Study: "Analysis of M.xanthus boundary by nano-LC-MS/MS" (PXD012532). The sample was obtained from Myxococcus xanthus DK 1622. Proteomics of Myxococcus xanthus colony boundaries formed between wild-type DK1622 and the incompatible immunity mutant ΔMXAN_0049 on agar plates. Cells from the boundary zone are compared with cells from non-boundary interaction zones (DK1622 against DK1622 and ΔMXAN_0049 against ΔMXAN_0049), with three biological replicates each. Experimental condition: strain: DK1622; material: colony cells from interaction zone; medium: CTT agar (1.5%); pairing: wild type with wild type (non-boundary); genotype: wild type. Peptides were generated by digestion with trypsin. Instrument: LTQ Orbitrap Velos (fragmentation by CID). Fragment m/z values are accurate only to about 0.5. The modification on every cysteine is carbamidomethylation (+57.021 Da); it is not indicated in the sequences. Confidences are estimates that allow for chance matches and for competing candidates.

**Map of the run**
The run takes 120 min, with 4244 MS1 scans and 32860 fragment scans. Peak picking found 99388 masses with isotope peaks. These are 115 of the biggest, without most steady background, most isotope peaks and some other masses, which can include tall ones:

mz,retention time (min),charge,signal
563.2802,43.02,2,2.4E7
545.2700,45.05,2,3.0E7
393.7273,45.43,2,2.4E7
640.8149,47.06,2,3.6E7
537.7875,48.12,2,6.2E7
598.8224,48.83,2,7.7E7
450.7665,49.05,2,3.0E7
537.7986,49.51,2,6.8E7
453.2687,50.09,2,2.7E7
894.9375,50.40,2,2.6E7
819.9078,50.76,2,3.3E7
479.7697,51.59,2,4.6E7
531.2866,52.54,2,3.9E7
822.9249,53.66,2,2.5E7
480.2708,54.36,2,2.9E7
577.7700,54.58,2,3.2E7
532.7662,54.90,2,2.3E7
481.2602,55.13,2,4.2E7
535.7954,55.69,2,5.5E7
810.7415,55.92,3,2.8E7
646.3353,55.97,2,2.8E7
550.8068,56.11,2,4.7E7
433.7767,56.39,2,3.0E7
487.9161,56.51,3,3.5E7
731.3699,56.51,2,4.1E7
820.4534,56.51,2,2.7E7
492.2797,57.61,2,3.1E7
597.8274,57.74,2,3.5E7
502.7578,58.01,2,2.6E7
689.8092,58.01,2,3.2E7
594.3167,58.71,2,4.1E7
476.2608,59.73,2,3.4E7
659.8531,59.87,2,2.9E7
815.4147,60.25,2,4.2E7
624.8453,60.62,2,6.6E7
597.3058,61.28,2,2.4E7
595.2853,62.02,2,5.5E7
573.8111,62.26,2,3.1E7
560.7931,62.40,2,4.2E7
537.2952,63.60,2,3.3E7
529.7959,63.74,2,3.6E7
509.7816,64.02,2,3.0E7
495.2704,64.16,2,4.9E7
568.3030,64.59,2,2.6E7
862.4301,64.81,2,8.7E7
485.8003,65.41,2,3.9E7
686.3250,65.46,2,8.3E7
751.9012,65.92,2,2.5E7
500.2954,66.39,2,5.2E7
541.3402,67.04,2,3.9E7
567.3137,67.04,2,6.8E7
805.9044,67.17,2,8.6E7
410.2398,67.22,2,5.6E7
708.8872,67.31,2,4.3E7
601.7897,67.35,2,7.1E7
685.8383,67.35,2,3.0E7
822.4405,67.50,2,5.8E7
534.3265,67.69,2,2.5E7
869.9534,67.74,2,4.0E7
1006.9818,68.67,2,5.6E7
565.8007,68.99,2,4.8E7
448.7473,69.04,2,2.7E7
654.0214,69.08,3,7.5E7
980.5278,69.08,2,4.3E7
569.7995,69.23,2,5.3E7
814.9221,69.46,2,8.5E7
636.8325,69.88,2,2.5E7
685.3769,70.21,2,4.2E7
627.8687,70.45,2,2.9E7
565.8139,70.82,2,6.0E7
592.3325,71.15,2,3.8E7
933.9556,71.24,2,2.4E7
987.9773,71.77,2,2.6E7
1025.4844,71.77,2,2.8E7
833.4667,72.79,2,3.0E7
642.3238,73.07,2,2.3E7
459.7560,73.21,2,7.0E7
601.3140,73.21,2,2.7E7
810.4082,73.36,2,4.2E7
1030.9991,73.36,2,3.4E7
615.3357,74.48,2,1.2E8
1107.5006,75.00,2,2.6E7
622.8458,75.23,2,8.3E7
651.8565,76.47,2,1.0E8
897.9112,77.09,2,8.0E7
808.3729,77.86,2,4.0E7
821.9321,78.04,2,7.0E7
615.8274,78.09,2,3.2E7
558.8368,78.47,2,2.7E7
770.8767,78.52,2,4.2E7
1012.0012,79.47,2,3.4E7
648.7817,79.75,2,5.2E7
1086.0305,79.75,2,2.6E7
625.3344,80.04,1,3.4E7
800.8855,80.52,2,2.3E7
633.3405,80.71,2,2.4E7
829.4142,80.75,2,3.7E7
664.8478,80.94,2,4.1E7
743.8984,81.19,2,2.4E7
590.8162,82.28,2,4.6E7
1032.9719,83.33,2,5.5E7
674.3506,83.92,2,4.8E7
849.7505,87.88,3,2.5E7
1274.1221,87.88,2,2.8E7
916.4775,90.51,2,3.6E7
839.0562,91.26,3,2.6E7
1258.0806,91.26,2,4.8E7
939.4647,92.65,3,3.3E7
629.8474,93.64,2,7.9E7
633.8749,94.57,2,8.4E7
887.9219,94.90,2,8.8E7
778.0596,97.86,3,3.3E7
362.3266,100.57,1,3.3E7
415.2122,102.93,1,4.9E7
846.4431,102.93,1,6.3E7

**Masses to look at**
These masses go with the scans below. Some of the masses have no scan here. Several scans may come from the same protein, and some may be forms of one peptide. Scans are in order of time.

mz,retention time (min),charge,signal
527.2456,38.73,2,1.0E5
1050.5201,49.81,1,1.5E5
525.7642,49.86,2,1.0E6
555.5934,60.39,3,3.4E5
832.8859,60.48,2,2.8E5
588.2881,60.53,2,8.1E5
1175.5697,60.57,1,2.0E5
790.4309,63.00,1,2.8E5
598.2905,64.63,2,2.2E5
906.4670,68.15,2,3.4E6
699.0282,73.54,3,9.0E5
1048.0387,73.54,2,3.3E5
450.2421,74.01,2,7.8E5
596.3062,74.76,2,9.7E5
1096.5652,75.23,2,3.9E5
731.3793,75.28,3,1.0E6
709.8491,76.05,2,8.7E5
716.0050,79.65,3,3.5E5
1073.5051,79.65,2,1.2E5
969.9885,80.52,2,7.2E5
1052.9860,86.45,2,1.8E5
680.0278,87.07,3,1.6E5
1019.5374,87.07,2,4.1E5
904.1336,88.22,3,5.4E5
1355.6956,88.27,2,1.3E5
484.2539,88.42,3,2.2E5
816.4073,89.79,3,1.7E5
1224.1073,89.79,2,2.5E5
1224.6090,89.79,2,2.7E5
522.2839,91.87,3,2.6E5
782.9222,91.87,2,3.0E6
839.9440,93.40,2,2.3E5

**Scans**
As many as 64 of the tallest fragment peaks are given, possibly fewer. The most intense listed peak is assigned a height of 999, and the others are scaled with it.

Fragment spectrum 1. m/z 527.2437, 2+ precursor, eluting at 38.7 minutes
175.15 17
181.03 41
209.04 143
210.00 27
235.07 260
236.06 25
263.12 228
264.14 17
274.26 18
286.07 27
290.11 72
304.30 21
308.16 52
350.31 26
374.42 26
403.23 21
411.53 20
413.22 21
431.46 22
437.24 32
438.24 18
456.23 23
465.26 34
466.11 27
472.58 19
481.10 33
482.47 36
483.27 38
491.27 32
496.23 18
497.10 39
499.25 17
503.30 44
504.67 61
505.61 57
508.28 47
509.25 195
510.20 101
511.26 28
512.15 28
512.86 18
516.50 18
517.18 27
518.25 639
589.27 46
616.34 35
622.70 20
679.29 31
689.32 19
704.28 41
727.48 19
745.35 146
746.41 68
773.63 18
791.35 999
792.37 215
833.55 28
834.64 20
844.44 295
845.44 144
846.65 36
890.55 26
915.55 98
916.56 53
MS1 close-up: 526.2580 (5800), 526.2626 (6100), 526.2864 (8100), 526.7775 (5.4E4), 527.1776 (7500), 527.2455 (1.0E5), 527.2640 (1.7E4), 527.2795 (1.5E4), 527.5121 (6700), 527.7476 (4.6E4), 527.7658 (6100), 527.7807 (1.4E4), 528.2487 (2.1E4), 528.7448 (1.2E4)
Sequences that fit:
1. YVSDADVER | almost certain
What each peak is: 175.15 y(1), 235.07 a(2), 263.12 b(2), 403.23 y(3), 465.26 b(4), 589.27 y(5), 704.28 y(6), 791.35 y(7), 792.37 y(7) 13C, 890.55 y(8)

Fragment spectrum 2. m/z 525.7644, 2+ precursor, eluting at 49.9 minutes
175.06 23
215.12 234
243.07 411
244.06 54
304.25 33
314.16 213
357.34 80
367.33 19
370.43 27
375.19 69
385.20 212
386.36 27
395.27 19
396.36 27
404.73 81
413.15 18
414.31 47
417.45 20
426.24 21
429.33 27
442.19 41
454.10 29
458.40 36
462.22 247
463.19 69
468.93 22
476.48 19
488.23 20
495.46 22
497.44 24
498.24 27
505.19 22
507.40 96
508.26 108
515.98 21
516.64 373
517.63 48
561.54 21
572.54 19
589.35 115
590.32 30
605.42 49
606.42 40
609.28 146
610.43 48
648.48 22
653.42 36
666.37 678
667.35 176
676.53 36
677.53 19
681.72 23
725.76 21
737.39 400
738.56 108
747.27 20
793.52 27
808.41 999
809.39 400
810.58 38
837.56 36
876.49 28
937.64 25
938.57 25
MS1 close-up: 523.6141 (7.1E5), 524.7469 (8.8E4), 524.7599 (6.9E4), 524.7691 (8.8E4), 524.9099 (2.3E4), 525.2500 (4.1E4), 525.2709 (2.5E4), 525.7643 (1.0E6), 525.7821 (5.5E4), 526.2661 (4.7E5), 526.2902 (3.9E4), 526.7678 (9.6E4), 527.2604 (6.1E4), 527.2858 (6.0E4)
Sequences that fit:
1. LEAAGFSAER | almost certain
What each peak is: 175.06 y(1), 215.12 a(2), 243.07 b(2), 304.25 y(2), 314.16 b(3), 375.19 y(3), 385.20 b(4), 386.36 b(4) 13C, 404.73 y(8)^2+, 442.19 b(5), 462.22 y(4), 463.19 y(4) 13C, 516.64 parent-18^2+, 589.35 b(6), 590.32 b(6) 13C, 609.28 y(5), 610.43 y(5) 13C, 666.37 y(6), 667.35 y(6) 13C, 737.39 y(7), 738.56 y(7) 13C, 747.27 b(8), 808.41 y(8), 809.39 y(8) 13C, 876.49 b(9)

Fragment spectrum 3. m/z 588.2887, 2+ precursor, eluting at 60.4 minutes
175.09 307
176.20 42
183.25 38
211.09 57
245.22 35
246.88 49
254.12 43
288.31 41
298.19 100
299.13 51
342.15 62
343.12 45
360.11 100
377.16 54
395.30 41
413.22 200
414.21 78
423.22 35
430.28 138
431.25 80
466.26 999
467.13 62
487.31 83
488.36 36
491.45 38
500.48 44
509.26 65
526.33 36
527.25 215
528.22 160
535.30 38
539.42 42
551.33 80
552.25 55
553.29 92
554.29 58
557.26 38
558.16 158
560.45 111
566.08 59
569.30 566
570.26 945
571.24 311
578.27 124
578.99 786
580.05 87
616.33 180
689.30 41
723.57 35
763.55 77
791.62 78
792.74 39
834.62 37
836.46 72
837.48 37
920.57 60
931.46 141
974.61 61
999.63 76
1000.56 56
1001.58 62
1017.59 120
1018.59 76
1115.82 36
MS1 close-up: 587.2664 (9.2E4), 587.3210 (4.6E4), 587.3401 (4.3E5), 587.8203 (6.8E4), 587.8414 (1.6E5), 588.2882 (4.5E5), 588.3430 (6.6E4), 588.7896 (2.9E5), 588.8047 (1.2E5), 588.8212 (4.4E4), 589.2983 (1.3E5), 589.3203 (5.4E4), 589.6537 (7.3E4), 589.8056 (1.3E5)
Sequences that fit:
1. DEPAFEAQIR | almost certain
What each peak is: 175.09 y(1), 245.22 b(2), 288.31 y(2), 342.15 b(3), 395.30 b(4)-18, 413.22 b(4), 414.21 b(4) 13C, 466.26 y(8)^2+, 487.31 y(4), 488.36 y(4) 13C, 578.99 parent-18^2+, 616.33 y(5), 689.30 b(6), 763.55 y(6), 931.46 y(8), 1001.58 b(9)

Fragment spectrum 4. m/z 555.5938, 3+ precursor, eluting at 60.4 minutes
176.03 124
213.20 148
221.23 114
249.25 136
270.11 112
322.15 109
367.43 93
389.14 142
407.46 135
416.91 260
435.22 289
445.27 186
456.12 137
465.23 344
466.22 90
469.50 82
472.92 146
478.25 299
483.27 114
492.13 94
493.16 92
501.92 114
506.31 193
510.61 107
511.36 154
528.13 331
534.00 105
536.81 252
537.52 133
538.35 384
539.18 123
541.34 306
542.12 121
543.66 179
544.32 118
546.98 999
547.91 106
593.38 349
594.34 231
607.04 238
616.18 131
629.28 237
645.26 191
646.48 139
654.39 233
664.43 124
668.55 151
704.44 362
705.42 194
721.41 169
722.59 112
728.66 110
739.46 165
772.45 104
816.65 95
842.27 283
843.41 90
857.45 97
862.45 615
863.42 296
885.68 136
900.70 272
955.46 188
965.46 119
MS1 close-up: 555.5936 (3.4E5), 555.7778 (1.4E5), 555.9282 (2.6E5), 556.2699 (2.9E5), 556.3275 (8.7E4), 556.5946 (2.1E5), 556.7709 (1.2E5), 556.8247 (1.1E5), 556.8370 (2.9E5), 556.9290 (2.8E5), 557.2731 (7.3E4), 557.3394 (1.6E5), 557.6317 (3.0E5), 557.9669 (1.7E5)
Sequences that fit:
1. EGHSAYPDSGASAIFR | almost certain
What each peak is: 322.15 y(2), 435.22 y(3), 472.92 b(9)^2+, 506.31 y(4), 536.81 b(11)^2+, 593.38 y(5), 645.26 b(6), 664.43 y(6), 721.41 y(7), 857.45 b(8)

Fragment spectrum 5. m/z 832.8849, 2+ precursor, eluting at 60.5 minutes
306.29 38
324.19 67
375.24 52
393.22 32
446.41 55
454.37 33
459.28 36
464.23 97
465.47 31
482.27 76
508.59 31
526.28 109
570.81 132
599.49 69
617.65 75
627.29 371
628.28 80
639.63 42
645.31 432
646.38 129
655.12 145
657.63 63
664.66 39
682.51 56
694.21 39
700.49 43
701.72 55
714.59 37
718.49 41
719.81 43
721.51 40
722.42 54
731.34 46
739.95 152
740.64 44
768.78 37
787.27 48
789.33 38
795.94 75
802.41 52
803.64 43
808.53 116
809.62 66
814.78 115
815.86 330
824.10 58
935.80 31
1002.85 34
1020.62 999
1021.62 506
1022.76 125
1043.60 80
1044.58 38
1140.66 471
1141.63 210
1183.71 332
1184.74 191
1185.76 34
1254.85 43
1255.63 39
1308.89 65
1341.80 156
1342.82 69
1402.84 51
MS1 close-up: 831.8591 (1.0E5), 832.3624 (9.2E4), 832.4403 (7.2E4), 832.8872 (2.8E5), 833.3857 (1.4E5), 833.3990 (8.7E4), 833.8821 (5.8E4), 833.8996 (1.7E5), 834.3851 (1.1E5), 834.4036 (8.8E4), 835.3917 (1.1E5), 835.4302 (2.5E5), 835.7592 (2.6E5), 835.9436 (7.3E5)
Sequences that fit:
1. EGHSAYPDSGASAIFR | almost certain
What each peak is: 306.29 b(3)-18, 324.19 b(3), 393.22 b(4)-18, 454.37 a(5), 464.23 b(5)-18, 482.27 b(5), 627.29 b(6)-18, 628.28 b(6)-18 13C, 645.31 b(6), 646.38 b(6) 13C, 721.51 y(7), 739.95 y(14)^2+, 808.53 y(8), 809.62 y(8) 13C, 824.10 parent-18^2+, 1020.62 y(10), 1021.62 y(10) 13C, 1183.71 y(11), 1184.74 y(11) 13C, 1254.85 y(12), 1341.80 y(13), 1342.82 y(13) 13C

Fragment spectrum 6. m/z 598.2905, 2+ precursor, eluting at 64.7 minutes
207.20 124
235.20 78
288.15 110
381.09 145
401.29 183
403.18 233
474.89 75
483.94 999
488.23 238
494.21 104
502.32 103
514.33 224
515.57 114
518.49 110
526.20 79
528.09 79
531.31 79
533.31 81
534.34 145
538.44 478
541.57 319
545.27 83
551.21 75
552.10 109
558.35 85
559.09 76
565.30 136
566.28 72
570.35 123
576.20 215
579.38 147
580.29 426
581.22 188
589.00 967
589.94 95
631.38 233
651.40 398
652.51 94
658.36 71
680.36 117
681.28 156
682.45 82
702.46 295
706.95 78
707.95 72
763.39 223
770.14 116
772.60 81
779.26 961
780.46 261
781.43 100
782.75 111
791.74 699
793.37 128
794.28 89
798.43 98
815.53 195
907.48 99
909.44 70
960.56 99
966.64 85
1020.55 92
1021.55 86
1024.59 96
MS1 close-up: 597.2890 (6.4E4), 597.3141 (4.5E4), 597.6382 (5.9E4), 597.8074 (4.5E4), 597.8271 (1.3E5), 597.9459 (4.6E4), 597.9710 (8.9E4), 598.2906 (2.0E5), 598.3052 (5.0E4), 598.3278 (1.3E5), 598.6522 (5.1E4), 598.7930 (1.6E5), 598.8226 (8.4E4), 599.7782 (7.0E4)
Sequences that fit:
1. GYCLAEVEVR | almost certain
What each peak is: 381.09 b(3), 403.18 y(3), 494.21 b(4), 502.32 y(4), 565.30 b(5), 589.00 parent-18^2+, 631.38 y(5), 702.46 y(6), 793.37 b(7), 798.43 y(7)-17, 815.53 y(7)

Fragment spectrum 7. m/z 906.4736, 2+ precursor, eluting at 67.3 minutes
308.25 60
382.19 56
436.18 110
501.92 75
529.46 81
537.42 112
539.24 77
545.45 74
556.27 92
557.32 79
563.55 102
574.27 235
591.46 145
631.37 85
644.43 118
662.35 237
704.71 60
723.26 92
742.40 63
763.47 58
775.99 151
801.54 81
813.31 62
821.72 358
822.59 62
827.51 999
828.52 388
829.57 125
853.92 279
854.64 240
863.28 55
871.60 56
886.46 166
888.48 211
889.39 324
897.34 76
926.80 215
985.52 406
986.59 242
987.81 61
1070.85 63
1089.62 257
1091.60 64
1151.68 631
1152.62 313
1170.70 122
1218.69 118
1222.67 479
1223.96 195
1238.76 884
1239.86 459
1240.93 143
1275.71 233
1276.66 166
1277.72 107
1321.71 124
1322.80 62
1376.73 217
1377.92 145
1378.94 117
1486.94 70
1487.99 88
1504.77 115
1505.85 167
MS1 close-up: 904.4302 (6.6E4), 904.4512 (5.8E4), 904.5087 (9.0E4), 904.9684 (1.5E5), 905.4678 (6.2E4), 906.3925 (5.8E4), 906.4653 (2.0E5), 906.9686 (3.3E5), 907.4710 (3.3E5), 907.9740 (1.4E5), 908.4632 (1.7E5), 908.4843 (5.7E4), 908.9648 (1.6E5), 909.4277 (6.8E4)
Sequences that fit:
1. VAHQTGEYVPVEDLVR | almost certain
What each peak is: 308.25 b(3), 436.18 b(4), 537.42 b(5), 545.45 y(9)^2+, 591.46 b(11)^2+, 631.37 y(5), 723.26 b(7), 821.72 y(14)^2+, 827.51 y(7), 828.52 y(7) 13C, 886.46 b(8), 985.52 b(9), 986.59 b(9) 13C, 1089.62 y(9), 1218.69 y(10), 1275.71 y(11), 1276.66 y(11) 13C, 1376.73 y(12), 1377.92 y(12) 13C, 1504.77 y(13)

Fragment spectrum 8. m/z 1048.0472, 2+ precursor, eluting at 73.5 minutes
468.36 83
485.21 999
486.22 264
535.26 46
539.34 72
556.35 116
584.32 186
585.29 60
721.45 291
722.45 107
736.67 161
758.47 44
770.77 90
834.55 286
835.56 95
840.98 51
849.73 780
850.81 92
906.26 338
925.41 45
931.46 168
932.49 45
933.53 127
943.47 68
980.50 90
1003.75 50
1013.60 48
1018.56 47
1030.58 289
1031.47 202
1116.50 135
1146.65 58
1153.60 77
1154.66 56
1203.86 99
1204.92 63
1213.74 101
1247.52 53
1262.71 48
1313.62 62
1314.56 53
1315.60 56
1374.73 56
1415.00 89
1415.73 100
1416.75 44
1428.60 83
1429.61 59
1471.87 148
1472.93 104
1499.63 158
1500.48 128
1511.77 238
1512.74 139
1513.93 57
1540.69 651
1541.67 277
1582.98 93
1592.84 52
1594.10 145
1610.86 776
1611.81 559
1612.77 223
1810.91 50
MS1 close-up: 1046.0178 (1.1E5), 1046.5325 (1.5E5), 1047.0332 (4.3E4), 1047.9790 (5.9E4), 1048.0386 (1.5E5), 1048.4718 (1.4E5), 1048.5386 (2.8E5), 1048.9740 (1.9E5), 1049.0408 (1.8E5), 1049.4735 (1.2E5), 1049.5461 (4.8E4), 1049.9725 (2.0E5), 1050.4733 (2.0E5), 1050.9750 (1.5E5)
Sequences that fit:
1. FSYPEGPNGVNVLHVPVNR | almost certain
What each peak is: 468.36 y(4)-17, 485.21 y(4), 486.22 y(4) 13C, 584.32 y(5), 585.29 y(5) 13C, 721.45 y(6), 722.45 y(6) 13C, 736.67 y(14)^2+, 834.55 y(7), 835.56 y(7) 13C, 849.73 y(16)^2+, 931.46 b(9)-18, 933.53 y(8), 1030.58 y(9)-17 or b(10)-18, 1146.65 y(10), 1203.86 y(11), 1204.92 y(11) 13C, 1374.73 b(13), 1415.00 y(13), 1471.87 y(14), 1472.93 y(14) 13C, 1511.77 b(14), 1512.74 b(14) 13C, 1592.84 b(15)-18, 1610.86 b(15), 1611.81 b(15) 13C

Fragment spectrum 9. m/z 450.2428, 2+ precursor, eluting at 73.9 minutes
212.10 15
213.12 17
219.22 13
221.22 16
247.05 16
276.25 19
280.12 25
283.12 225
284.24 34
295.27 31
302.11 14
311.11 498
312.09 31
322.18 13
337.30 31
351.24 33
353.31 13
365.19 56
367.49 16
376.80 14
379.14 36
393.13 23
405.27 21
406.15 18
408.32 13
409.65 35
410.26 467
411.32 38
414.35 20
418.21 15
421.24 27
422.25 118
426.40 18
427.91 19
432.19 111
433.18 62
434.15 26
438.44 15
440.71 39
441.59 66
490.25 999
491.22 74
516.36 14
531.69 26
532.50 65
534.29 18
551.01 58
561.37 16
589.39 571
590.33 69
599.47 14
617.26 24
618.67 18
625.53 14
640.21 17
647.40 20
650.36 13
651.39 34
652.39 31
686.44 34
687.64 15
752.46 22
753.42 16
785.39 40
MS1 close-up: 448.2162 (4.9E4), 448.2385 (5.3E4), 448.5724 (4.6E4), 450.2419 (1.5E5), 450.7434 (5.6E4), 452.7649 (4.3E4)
Sequences that fit:
1. FYVPAFR | almost certain
What each peak is: 283.12 a(2), 311.11 b(2), 393.13 y(3), 410.26 b(3), 411.32 b(3) 13C, 490.25 y(4), 491.22 y(4) 13C, 589.39 y(5), 590.33 y(5) 13C, 752.46 y(6)

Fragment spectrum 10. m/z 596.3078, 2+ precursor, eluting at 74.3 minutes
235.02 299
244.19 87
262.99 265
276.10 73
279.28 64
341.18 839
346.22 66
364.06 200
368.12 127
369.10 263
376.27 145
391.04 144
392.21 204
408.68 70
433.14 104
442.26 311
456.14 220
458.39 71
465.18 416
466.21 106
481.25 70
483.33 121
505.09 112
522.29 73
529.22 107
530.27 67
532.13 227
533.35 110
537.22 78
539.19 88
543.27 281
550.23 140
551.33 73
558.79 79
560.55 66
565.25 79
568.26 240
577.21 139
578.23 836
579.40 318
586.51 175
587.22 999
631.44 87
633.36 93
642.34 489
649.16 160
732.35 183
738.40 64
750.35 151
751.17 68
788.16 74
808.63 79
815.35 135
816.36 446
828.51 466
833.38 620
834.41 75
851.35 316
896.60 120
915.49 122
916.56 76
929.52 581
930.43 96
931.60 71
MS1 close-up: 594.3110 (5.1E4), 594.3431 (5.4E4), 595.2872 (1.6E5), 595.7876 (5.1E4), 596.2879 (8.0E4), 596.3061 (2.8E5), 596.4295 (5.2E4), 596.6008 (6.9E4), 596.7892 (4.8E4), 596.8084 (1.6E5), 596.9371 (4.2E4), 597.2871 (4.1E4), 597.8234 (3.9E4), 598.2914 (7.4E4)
Sequences that fit:
1. DFTWVTTPPK | almost certain
What each peak is: 235.02 a(2), 244.19 y(2), 262.99 b(2), 341.18 y(3), 346.22 b(3)-18, 364.06 b(3), 442.26 y(4), 465.18 y(8)^2+, 522.29 a(4), 532.13 b(4)-18, 543.27 y(5), 550.23 b(4), 587.22 parent-18^2+, 642.34 y(6), 649.16 b(5), 732.35 b(6)-18, 750.35 b(6), 751.17 b(6) 13C, 828.51 y(7), 833.38 b(7)-18, 834.41 b(7)-18 13C, 851.35 b(7), 929.52 y(8)

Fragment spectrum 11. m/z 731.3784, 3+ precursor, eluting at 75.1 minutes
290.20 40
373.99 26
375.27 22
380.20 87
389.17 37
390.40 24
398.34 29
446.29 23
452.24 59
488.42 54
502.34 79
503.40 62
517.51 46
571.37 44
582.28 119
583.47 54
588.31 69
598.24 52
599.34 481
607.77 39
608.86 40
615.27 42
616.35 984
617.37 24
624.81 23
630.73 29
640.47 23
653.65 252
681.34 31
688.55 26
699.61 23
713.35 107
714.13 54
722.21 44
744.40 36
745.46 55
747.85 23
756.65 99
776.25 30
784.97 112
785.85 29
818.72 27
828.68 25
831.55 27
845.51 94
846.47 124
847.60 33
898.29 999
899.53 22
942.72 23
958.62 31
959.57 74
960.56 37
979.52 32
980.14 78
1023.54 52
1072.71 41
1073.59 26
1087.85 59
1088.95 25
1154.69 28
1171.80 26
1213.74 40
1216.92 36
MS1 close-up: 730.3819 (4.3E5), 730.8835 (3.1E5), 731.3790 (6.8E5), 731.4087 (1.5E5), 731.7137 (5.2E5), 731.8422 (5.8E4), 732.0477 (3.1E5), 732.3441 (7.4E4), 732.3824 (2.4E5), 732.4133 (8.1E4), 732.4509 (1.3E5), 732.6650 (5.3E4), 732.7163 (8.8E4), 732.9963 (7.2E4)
Against scan 8, this peptide measures about 97.03 Da heavier. Moved by the same mass, divided by the ion's charge: that scan's y(4) to 582.28 (y(5) here), y(14)^2+ to 784.97 (y(15)^2+ here), y(16)^2+ to 898.29 (y(17)^2+ here).
Sequences that fit:
1. FSYPEGPNGVNVLHVPVNRP | more likely than not
What each peak is: 380.20 b(3)-18, 582.28 y(5), 583.47 y(5) 13C, 599.34 y(17)^3+, 653.65 y(18)^3+, 756.65 y(14)^2+ or b(14)^2+, 784.97 y(15)^2+, 845.51 b(16)-18^2+, 898.29 y(17)^2+, 979.52 y(18)^2+

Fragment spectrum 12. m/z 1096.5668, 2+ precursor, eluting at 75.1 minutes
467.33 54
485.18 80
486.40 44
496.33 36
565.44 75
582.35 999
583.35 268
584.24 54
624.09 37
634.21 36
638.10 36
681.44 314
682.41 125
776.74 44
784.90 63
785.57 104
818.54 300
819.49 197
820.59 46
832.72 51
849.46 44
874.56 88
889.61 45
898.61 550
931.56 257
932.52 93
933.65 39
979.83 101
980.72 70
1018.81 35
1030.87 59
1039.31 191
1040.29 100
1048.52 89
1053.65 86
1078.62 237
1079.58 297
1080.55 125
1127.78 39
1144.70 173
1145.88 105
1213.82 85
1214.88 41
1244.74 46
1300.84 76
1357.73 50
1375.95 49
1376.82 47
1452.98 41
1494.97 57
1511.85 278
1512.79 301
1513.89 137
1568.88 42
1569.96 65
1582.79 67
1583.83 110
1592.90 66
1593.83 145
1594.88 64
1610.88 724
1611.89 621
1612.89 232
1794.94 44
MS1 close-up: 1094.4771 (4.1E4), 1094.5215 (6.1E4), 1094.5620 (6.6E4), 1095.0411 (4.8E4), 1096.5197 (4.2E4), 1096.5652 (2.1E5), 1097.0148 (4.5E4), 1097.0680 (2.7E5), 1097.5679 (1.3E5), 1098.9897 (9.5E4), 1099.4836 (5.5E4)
Against scan 8, this peptide measures about 97.04 Da heavier. Recurring here: scan 8's b(15). Moved by the same mass: scan 8's y(4) to 582.35 (y(5) here), y(5) to 681.44 (y(6) here), y(6) to 818.54 (y(7) here), y(7) to 931.56 (y(8) here), y(11) to 1300.84 (y(12) here).
Sequences that fit:
1. FSYPEGPNGVNVLHVPVNRP | almost certain
What each peak is: 485.18 y(4), 565.44 y(5)-17, 582.35 y(5), 583.35 y(5) 13C, 681.44 y(6), 682.41 y(6) 13C, 784.90 y(15)^2+, 818.54 y(7), 819.49 y(7) 13C, 849.46 y(16)^2+, 874.56 b(8)-18, 931.56 y(8), 979.83 y(18)^2+, 1039.31 b(19)^2+, 1048.52 b(10), 1127.78 y(10)-17, 1144.70 y(10), 1145.88 y(10) 13C, 1244.74 b(12)-17, 1300.84 y(12), 1357.73 b(13)-17, 1511.85 y(14), 1512.79 y(14) 13C, 1568.88 y(15), 1582.79 a(15), 1592.90 b(15)-18, 1593.83 b(15)-17, 1594.88 b(15)-17 13C, 1610.88 b(15), 1611.89 b(15) 13C, 1794.94 y(17)

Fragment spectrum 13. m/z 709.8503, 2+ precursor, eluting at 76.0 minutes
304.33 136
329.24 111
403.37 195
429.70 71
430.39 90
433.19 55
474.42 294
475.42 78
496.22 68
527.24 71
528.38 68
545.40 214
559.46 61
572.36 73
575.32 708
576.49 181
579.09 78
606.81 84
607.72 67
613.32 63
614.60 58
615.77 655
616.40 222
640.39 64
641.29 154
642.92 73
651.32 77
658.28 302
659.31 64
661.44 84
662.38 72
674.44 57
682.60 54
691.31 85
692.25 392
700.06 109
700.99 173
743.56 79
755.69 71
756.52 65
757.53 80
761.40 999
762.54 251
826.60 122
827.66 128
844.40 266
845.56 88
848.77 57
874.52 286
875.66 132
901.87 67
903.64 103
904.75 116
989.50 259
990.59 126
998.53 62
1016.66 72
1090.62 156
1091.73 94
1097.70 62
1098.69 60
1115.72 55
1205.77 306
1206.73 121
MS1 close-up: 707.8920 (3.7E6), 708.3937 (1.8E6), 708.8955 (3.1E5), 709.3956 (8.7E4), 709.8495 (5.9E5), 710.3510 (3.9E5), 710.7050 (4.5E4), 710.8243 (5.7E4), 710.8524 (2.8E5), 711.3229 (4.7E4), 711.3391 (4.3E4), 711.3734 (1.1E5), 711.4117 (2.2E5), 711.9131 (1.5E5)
Sequences that fit:
1. VNDTDLWTAVER | almost certain
What each peak is: 304.33 y(2), 329.24 b(3), 403.37 y(3), 430.39 b(4), 474.42 y(4), 475.42 y(4) 13C, 527.24 b(5)-18, 545.40 b(5), 575.32 y(5), 576.49 y(5) 13C, 640.39 b(6)-18, 641.29 b(6)-17, 658.28 b(6), 659.31 b(6) 13C, 700.99 parent-18^2+, 743.56 y(6)-18, 761.40 y(6), 762.54 y(6) 13C, 844.40 b(7), 845.56 b(7) 13C, 874.52 y(7), 875.66 y(7) 13C, 989.50 y(8), 990.59 y(8) 13C, 998.53 b(9)-18, 1016.66 b(9), 1090.62 y(9), 1091.73 y(9) 13C, 1097.70 b(10)-18, 1115.72 b(10), 1205.77 y(10), 1206.73 y(10) 13C

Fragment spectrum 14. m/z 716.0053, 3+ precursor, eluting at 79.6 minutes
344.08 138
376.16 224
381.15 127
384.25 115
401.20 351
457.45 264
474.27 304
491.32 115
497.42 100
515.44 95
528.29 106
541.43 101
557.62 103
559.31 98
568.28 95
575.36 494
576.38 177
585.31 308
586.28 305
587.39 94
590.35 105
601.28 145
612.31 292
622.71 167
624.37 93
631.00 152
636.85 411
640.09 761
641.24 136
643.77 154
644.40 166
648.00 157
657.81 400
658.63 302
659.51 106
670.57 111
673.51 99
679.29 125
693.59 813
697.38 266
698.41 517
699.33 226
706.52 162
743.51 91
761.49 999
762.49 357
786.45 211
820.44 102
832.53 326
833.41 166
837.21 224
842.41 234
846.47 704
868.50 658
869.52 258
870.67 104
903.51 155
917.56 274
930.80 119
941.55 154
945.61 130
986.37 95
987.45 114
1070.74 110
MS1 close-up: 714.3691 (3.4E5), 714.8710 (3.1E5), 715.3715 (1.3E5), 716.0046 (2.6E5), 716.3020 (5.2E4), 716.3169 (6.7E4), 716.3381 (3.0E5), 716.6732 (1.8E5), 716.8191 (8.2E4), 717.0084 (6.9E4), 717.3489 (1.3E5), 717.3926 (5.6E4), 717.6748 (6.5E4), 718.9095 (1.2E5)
Sequences that fit:
1. LVGHSDCVPYDAAWTDALR | highly likely
What each peak is: 474.27 y(4), 575.36 y(5), 576.38 y(5) 13C, 640.09 y(11)^2+, 657.81 b(12)^2+, 693.59 b(13)^2+, 743.51 y(6)-18, 761.49 y(6), 762.49 y(6) 13C, 786.45 b(14)^2+, 832.53 y(7), 833.41 y(7) 13C, 837.21 b(15)^2+, 868.50 b(8), 869.52 b(8) 13C, 903.51 y(8)

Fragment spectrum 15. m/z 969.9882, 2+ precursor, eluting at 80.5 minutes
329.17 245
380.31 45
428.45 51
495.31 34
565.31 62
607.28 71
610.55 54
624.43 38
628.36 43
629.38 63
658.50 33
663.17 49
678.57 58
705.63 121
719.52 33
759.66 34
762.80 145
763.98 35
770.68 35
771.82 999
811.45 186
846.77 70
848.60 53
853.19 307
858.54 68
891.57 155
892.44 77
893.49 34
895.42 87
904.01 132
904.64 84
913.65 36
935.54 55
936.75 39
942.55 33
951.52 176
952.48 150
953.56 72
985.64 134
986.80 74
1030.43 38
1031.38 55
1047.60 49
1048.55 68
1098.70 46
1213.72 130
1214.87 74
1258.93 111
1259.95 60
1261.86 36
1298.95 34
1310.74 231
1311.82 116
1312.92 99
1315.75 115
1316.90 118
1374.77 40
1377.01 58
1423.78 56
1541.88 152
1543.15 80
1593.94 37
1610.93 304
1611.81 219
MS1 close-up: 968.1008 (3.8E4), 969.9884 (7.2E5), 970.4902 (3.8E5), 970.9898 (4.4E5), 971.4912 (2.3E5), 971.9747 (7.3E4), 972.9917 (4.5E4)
Relative to scan 8, the neutral mass is about 156.12 Da lighter. Shared peaks include that scan's b(13) and b(15). Shifted by that mass: scan 8's y(4) to 329.17 (y(3) here), y(5) to 428.45 (y(4) here), y(6) to 565.31 (y(5) here), y(7) to 678.57 (y(6) here), y(11) to 1047.60 (y(10) here).
Sequences that fit:
1. FSYPEGPNGVNVLHVPVN | almost certain
What each peak is: 329.17 y(3), 380.31 b(3)-18, 428.45 y(4), 495.31 b(4), 565.31 y(5), 607.28 b(5)-17, 624.43 b(5), 658.50 y(13)^2+, 678.57 y(6), 771.82 y(15)^2+, 853.19 y(16)^2+, 891.57 y(8), 892.44 b(8), 893.49 b(8) 13C, 904.01 b(17)^2+, 1030.43 b(10)-18, 1047.60 y(10), 1048.55 b(10), 1258.93 y(12), 1259.95 y(12) 13C, 1315.75 y(13), 1316.90 y(13) 13C, 1374.77 b(13), 1541.88 y(15), 1593.94 b(15)-17, 1610.93 b(15), 1611.81 b(15) 13C

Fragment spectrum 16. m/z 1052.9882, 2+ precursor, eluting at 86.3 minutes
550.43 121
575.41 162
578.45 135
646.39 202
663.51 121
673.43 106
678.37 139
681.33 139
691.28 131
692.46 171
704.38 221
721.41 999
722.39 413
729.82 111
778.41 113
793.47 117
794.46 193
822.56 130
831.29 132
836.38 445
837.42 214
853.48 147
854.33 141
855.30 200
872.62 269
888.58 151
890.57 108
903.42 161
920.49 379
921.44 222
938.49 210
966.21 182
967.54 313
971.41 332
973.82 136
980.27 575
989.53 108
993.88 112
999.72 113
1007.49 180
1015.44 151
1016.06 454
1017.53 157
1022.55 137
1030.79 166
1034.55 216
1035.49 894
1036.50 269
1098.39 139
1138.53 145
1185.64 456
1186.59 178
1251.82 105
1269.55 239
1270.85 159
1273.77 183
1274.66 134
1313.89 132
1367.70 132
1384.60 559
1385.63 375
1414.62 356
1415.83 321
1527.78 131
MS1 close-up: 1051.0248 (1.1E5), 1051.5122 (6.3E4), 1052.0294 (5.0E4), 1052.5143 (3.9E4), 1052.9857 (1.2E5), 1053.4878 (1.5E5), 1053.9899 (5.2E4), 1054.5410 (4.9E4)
Sequences that fit:
1. VDEAYITQSMMDPGAHLVAG | almost certain
What each peak is: 691.28 b(6), 721.41 y(8), 722.39 y(8) 13C, 836.38 y(9), 837.42 y(9) 13C, 903.42 b(8)-17, 920.49 b(8), 921.44 b(8) 13C, 967.54 y(10), 989.53 b(9)-18, 1007.49 b(9), 1098.39 y(11), 1138.53 b(10), 1185.64 y(12), 1186.59 y(12) 13C, 1269.55 b(11), 1384.60 b(12), 1385.63 b(12) 13C, 1414.62 y(14), 1527.78 y(15)

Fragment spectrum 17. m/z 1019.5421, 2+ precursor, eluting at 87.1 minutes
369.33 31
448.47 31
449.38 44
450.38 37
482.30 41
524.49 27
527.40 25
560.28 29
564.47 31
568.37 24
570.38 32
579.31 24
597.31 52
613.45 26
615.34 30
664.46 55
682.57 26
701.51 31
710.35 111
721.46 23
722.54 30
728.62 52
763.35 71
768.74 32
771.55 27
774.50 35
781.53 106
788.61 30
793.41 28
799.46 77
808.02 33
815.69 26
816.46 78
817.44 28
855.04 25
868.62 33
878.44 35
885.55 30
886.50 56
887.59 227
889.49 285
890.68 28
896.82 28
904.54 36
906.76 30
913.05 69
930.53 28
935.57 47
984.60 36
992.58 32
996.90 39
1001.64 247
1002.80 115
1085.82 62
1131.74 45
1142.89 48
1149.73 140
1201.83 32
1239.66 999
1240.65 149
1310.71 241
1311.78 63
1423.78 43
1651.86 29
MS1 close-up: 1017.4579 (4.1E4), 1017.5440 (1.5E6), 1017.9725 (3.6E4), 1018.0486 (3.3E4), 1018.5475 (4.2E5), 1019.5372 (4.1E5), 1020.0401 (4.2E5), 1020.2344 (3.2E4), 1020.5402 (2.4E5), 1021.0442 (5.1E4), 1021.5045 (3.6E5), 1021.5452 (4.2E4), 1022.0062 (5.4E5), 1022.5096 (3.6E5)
Sequences that fit:
1. SVSLLDIAPGPVPGDLSESGK | highly likely
What each peak is: 369.33 b(4)-18, 482.30 b(5)-18, 597.31 b(6)-18, 615.34 b(6), 710.35 b(7)-18, 728.62 b(7), 771.55 a(8), 774.50 y(8)-18, 781.53 b(8)-18, 799.46 b(8), 868.62 a(9), 889.49 y(9), 890.68 y(9) 13C, 935.57 b(10)-18, 1131.74 b(12)-18, 1149.73 b(12), 1239.66 y(13), 1240.65 y(13) 13C, 1310.71 y(14), 1311.78 y(14) 13C, 1423.78 y(15), 1651.86 y(17)

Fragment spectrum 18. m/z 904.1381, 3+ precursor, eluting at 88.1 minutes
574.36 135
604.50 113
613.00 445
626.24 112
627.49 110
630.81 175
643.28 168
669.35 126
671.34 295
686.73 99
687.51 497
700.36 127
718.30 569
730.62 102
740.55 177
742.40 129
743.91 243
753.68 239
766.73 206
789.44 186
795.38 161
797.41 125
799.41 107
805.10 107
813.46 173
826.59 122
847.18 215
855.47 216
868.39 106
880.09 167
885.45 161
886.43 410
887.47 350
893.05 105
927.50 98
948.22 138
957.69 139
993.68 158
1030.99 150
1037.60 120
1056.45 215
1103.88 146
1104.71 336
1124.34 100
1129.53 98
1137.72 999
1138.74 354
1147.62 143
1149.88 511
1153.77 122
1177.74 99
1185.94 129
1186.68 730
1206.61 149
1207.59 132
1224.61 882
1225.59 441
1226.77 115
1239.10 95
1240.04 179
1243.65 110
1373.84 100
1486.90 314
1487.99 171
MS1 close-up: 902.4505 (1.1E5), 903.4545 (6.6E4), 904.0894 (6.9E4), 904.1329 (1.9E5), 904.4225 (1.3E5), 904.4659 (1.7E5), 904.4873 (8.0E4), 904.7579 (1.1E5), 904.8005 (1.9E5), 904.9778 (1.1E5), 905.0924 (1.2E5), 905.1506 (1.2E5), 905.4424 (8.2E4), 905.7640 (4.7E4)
Sequences that fit:
1. ILLPDLTGHGTSPALPANSDLYSMAR | almost certain
What each peak is: 613.00 y(11)^2+, 627.49 y(5), 687.51 b(14)^2+, 740.55 y(6), 743.91 b(15)^2+, 753.68 y(14)^2+, 766.73 b(7), 855.47 y(7), 1056.45 y(9), 1124.34 b(22)^2+, 1137.72 y(22)^2+, 1206.61 y(11)-18, 1207.59 y(11)-18 13C, 1224.61 y(11), 1225.59 y(11) 13C, 1373.84 b(14), 1486.90 b(15), 1487.99 b(15) 13C

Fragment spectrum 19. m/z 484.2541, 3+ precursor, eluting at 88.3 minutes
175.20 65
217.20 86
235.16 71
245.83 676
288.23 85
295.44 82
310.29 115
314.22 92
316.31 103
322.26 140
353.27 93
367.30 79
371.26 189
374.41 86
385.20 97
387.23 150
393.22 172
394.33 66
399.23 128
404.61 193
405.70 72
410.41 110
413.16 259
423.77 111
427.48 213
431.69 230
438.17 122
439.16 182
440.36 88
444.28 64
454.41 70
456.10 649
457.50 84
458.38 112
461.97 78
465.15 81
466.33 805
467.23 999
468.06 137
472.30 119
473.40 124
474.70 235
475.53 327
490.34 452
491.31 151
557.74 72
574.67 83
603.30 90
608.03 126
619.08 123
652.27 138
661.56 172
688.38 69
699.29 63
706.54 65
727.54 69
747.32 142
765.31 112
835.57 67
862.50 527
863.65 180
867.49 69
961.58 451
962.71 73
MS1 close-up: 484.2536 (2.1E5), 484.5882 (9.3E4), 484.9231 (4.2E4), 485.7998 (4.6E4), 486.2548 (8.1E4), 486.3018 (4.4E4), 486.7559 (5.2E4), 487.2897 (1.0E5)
Compared with scan 9, the neutral mass is about 551.27 Da heavier. Shared peaks include that scan's y(3) and y(4). Moved by the same mass: scan 9's b(2) to 862.50 (b(7) here), b(3) to 961.58 (b(8) here).
Sequences that fit:
1. DVLHSFYVPAFR | highly likely
2. DVIHSFYVPAFR | less likely
The I/L forms fit the peaks equally well.
What each peak is (first sequence): 175.20 y(1), 245.83 y(4)^2+, 295.44 y(5)^2+, 310.29 b(3)-18, 322.26 y(2), 393.22 y(3), 431.69 b(7)^2+, 472.30 y(4)-18 or b(8)-18^2+, 490.34 y(4), 491.31 y(4) 13C, 619.08 y(10)^2+, 699.29 b(6), 862.50 b(7), 863.65 b(7) 13C, 961.58 b(8), 962.71 b(8) 13C

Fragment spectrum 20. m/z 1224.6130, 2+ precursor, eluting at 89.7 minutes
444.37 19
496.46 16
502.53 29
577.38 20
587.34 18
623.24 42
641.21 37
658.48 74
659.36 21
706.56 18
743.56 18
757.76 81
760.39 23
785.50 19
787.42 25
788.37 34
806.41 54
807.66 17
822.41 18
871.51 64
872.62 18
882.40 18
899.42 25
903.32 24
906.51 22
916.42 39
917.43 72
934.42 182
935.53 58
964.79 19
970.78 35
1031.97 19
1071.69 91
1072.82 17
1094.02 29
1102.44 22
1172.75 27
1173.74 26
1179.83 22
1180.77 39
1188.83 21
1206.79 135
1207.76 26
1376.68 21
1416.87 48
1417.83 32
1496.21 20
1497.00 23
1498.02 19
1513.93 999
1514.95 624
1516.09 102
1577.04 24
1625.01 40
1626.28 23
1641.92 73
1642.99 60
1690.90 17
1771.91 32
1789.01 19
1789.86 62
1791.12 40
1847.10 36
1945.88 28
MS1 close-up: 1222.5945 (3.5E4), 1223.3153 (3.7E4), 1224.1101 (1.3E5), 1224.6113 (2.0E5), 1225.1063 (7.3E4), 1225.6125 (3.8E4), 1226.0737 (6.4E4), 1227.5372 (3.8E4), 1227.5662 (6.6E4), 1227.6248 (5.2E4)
Sequences that fit:
1. EDLDEGFQPPFTTVNVGVIQGGK at M+1 | almost certain
What each peak is: 502.53 y(5), 641.21 b(6)-18, 658.48 y(7), 659.36 b(6), 757.76 y(15)^2+, 788.37 b(7)-18, 806.41 b(7), 871.51 y(9), 872.62 y(9) 13C, 906.51 a(8), 916.42 b(8)-18, 917.43 b(8)-17, 934.42 b(8), 935.53 b(8) 13C, 970.78 y(10), 1071.69 y(11), 1072.82 y(11) 13C, 1172.75 y(12), 1376.68 b(12), 1416.87 y(14), 1417.83 y(14) 13C, 1497.00 y(15)-17, 1498.02 y(15)-17 13C, 1513.93 y(15), 1514.95 y(15) 13C, 1625.01 y(16)-17, 1641.92 y(16), 1642.99 y(16) 13C, 1690.90 b(15), 1771.91 b(16)-18, 1789.86 b(16), 1945.88 b(18)

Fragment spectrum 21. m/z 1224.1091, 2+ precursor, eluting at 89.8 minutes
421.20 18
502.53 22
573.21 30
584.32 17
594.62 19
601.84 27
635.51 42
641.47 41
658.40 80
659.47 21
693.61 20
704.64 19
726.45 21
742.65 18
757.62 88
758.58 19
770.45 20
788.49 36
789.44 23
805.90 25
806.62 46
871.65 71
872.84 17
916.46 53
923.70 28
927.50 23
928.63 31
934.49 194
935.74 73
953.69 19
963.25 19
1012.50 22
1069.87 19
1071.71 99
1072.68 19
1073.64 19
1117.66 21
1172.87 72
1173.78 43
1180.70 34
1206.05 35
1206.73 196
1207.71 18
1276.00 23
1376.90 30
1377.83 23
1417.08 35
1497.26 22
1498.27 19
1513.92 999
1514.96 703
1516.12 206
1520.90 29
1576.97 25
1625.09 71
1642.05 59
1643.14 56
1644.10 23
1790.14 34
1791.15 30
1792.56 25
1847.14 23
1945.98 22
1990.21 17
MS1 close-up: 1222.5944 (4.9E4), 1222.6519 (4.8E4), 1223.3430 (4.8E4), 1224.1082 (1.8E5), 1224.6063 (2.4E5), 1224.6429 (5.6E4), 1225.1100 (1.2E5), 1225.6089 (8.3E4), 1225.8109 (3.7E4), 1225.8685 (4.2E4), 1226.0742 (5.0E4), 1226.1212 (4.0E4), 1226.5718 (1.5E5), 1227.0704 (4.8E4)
Sequences that fit:
1. EDLDEGFQPPFTTVNVGVIQGGK | almost certain
What each peak is: 502.53 y(5), 658.40 y(7), 757.62 y(8), 758.58 y(8) 13C, 788.49 b(7)-18, 789.44 b(7)-18 13C, 806.62 b(7), 871.65 y(9), 872.84 y(9) 13C, 916.46 b(8)-18, 923.70 y(18)^2+, 934.49 b(8), 1071.71 y(11), 1072.68 y(11) 13C, 1172.87 y(12), 1173.78 y(12) 13C, 1376.90 b(12), 1377.83 b(12) 13C, 1417.08 y(14), 1513.92 y(15), 1514.96 y(15) 13C, 1576.97 b(14), 1625.09 y(16)-17, 1642.05 y(16), 1643.14 y(16) 13C, 1790.14 b(16), 1791.15 b(16) 13C, 1847.14 b(17), 1945.98 b(18)

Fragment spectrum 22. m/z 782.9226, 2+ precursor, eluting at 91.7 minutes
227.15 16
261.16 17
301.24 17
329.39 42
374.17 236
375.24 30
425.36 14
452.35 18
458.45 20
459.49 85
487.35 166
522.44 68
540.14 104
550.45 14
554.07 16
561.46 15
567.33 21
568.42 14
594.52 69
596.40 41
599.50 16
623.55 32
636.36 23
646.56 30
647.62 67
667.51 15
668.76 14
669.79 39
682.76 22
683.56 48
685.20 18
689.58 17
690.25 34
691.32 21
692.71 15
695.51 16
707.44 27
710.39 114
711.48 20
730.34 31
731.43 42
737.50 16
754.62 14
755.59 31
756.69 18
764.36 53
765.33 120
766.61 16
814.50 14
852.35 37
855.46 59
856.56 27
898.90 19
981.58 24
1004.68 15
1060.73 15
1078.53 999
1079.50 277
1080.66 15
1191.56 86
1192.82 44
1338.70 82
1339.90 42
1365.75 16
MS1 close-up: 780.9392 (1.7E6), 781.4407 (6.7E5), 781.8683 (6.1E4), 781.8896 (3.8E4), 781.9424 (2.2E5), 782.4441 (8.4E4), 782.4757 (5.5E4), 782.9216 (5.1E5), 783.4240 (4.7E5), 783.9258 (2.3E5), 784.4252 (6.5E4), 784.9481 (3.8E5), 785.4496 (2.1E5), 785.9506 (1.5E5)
Sequences that fit:
1. ILFLPEAASTFAER | almost certain
What each peak is: 374.17 b(3), 459.49 a(4), 487.35 b(4), 522.44 y(4), 540.14 y(10)^2+, 567.33 b(5)-17, 596.40 y(11)^2+, 623.55 y(5), 669.79 y(12)^2+, 710.39 y(6), 711.48 y(6) 13C, 764.36 y(7)-17, 852.35 y(8), 855.46 b(8), 856.56 b(8) 13C, 981.58 y(9), 1078.53 y(10), 1079.50 y(10) 13C, 1191.56 y(11), 1338.70 y(12), 1339.90 y(12) 13C

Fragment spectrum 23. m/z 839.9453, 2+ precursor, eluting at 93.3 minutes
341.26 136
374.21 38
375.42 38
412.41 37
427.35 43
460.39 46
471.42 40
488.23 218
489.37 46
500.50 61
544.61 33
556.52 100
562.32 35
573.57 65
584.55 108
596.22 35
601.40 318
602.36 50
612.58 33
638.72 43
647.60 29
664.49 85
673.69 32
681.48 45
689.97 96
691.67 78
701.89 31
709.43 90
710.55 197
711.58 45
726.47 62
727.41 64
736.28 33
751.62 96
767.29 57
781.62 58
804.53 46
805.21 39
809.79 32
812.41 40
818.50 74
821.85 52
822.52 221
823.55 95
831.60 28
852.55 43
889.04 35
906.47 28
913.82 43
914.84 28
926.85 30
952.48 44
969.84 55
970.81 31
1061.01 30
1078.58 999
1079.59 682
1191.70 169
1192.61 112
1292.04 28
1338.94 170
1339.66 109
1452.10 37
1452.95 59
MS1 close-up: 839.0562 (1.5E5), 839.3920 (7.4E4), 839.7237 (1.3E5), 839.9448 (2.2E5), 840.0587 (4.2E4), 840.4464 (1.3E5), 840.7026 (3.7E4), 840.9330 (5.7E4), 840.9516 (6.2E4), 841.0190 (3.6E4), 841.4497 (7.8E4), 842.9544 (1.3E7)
Compared with scan 22, this peptide measures about 114.05 Da heavier. The peaks in common include scan 22's y(6), y(8), y(10) and y(11). Shifted by that mass, divided by the ion's charge: that scan's b(3) to 488.23 (b(4) here), b(4) to 601.40 (b(5) here), y(12)^2+ to 726.47 (y(13)^2+ here).
Sequences that fit:
1. NILFLPEAASTFAER | almost certain
What each peak is: 341.26 b(3), 460.39 a(4), 471.42 b(4)-17, 488.23 b(4), 489.37 b(4) 13C, 573.57 a(5), 584.55 b(5)-17, 601.40 b(5), 602.36 b(5) 13C, 681.48 b(6)-17, 710.55 y(6), 711.58 y(6) 13C, 726.47 y(13)^2+, 852.55 y(8), 952.48 b(9)-17, 1078.58 y(10), 1079.59 y(10) 13C, 1191.70 y(11), 1192.61 y(11) 13C

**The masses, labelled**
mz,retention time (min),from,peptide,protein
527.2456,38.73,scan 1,YVSDADVER,AB hydrolase-1 domain-containing protein (Q1DE36)
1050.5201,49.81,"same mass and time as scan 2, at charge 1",LEAAGFSAER,argE
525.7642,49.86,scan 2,LEAAGFSAER,argE
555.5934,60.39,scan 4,EGHSAYPDSGASAIFR,argE
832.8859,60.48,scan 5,EGHSAYPDSGASAIFR,argE
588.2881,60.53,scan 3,DEPAFEAQIR,argE
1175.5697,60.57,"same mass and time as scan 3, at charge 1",DEPAFEAQIR,argE
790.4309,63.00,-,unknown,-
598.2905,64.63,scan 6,GYCLAEVEVR,argE
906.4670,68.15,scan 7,VAHQTGEYVPVEDLVR,argE
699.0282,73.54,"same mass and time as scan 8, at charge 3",FSYPEGPNGVNVLHVPVNR,coxB
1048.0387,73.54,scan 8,FSYPEGPNGVNVLHVPVNR,coxB
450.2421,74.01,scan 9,FYVPAFR,coxB
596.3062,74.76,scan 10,DFTWVTTPPK,coxB
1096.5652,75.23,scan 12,FSYPEGPNGVNVLHVPVNRP,coxB
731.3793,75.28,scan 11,FSYPEGPNGVNVLHVPVNRP (uncertain),"coxB, if the peptide is right"
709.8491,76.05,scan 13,VNDTDLWTAVER,AB hydrolase-1 domain-containing protein (Q1DE36)
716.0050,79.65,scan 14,LVGHSDCVPYDAAWTDALR,argE
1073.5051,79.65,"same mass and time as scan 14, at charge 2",LVGHSDCVPYDAAWTDALR,argE
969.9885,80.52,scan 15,FSYPEGPNGVNVLHVPVN,coxB
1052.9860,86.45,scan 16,VDEAYITQSMMDPGAHLVAG,coxB
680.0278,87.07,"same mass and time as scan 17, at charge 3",SVSLLDIAPGPVPGDLSESGK,AB hydrolase-1 domain-containing protein (Q1DE36)
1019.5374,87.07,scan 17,SVSLLDIAPGPVPGDLSESGK,AB hydrolase-1 domain-containing protein (Q1DE36)
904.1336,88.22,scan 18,ILLPDLTGHGTSPALPANSDLYSMAR,AB hydrolase-1 domain-containing protein (Q1DE36)
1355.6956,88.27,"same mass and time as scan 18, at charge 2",ILLPDLTGHGTSPALPANSDLYSMAR,AB hydrolase-1 domain-containing protein (Q1DE36)
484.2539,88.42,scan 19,DVLHSFYVPAFR,coxB
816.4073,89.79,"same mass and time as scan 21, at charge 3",EDLDEGFQPPFTTVNVGVIQGGK,argE
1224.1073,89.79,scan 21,EDLDEGFQPPFTTVNVGVIQGGK,argE
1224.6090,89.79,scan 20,EDLDEGFQPPFTTVNVGVIQGGK at M+1,argE
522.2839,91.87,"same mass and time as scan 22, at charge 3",ILFLPEAASTFAER,coxB
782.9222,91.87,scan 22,ILFLPEAASTFAER,coxB
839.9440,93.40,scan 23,NILFLPEAASTFAER,coxB

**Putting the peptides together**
- Scans 1, 13, 17 and 18: 4 peptides of AB hydrolase-1 domain-containing protein (MXAN_0824, Q1DE36). These scans cover residues 44-69, 109-129, 191-202 and 218-226 of its 257 residues.
- Scans 2, 3, 4, 5, 6, 7, 14, 20 and 21: 7 peptides of Acetylornithine deacetylase (argE, O68873). These scans cover residues 37-46, 76-94, 176-185, 188-203, 221-243, 283-292 and 349-364 of its 380 residues.
- Scans 8, 9, 10, 12, 15, 16, 19, 22 and 23: 9 peptides of cytochrome-c oxidase (coxB, Q1CZF2). These scans cover residues 7-21, 91-100, 116-135, 144-155 and 283-302 of its 348 residues. Scan 11 may belong here too.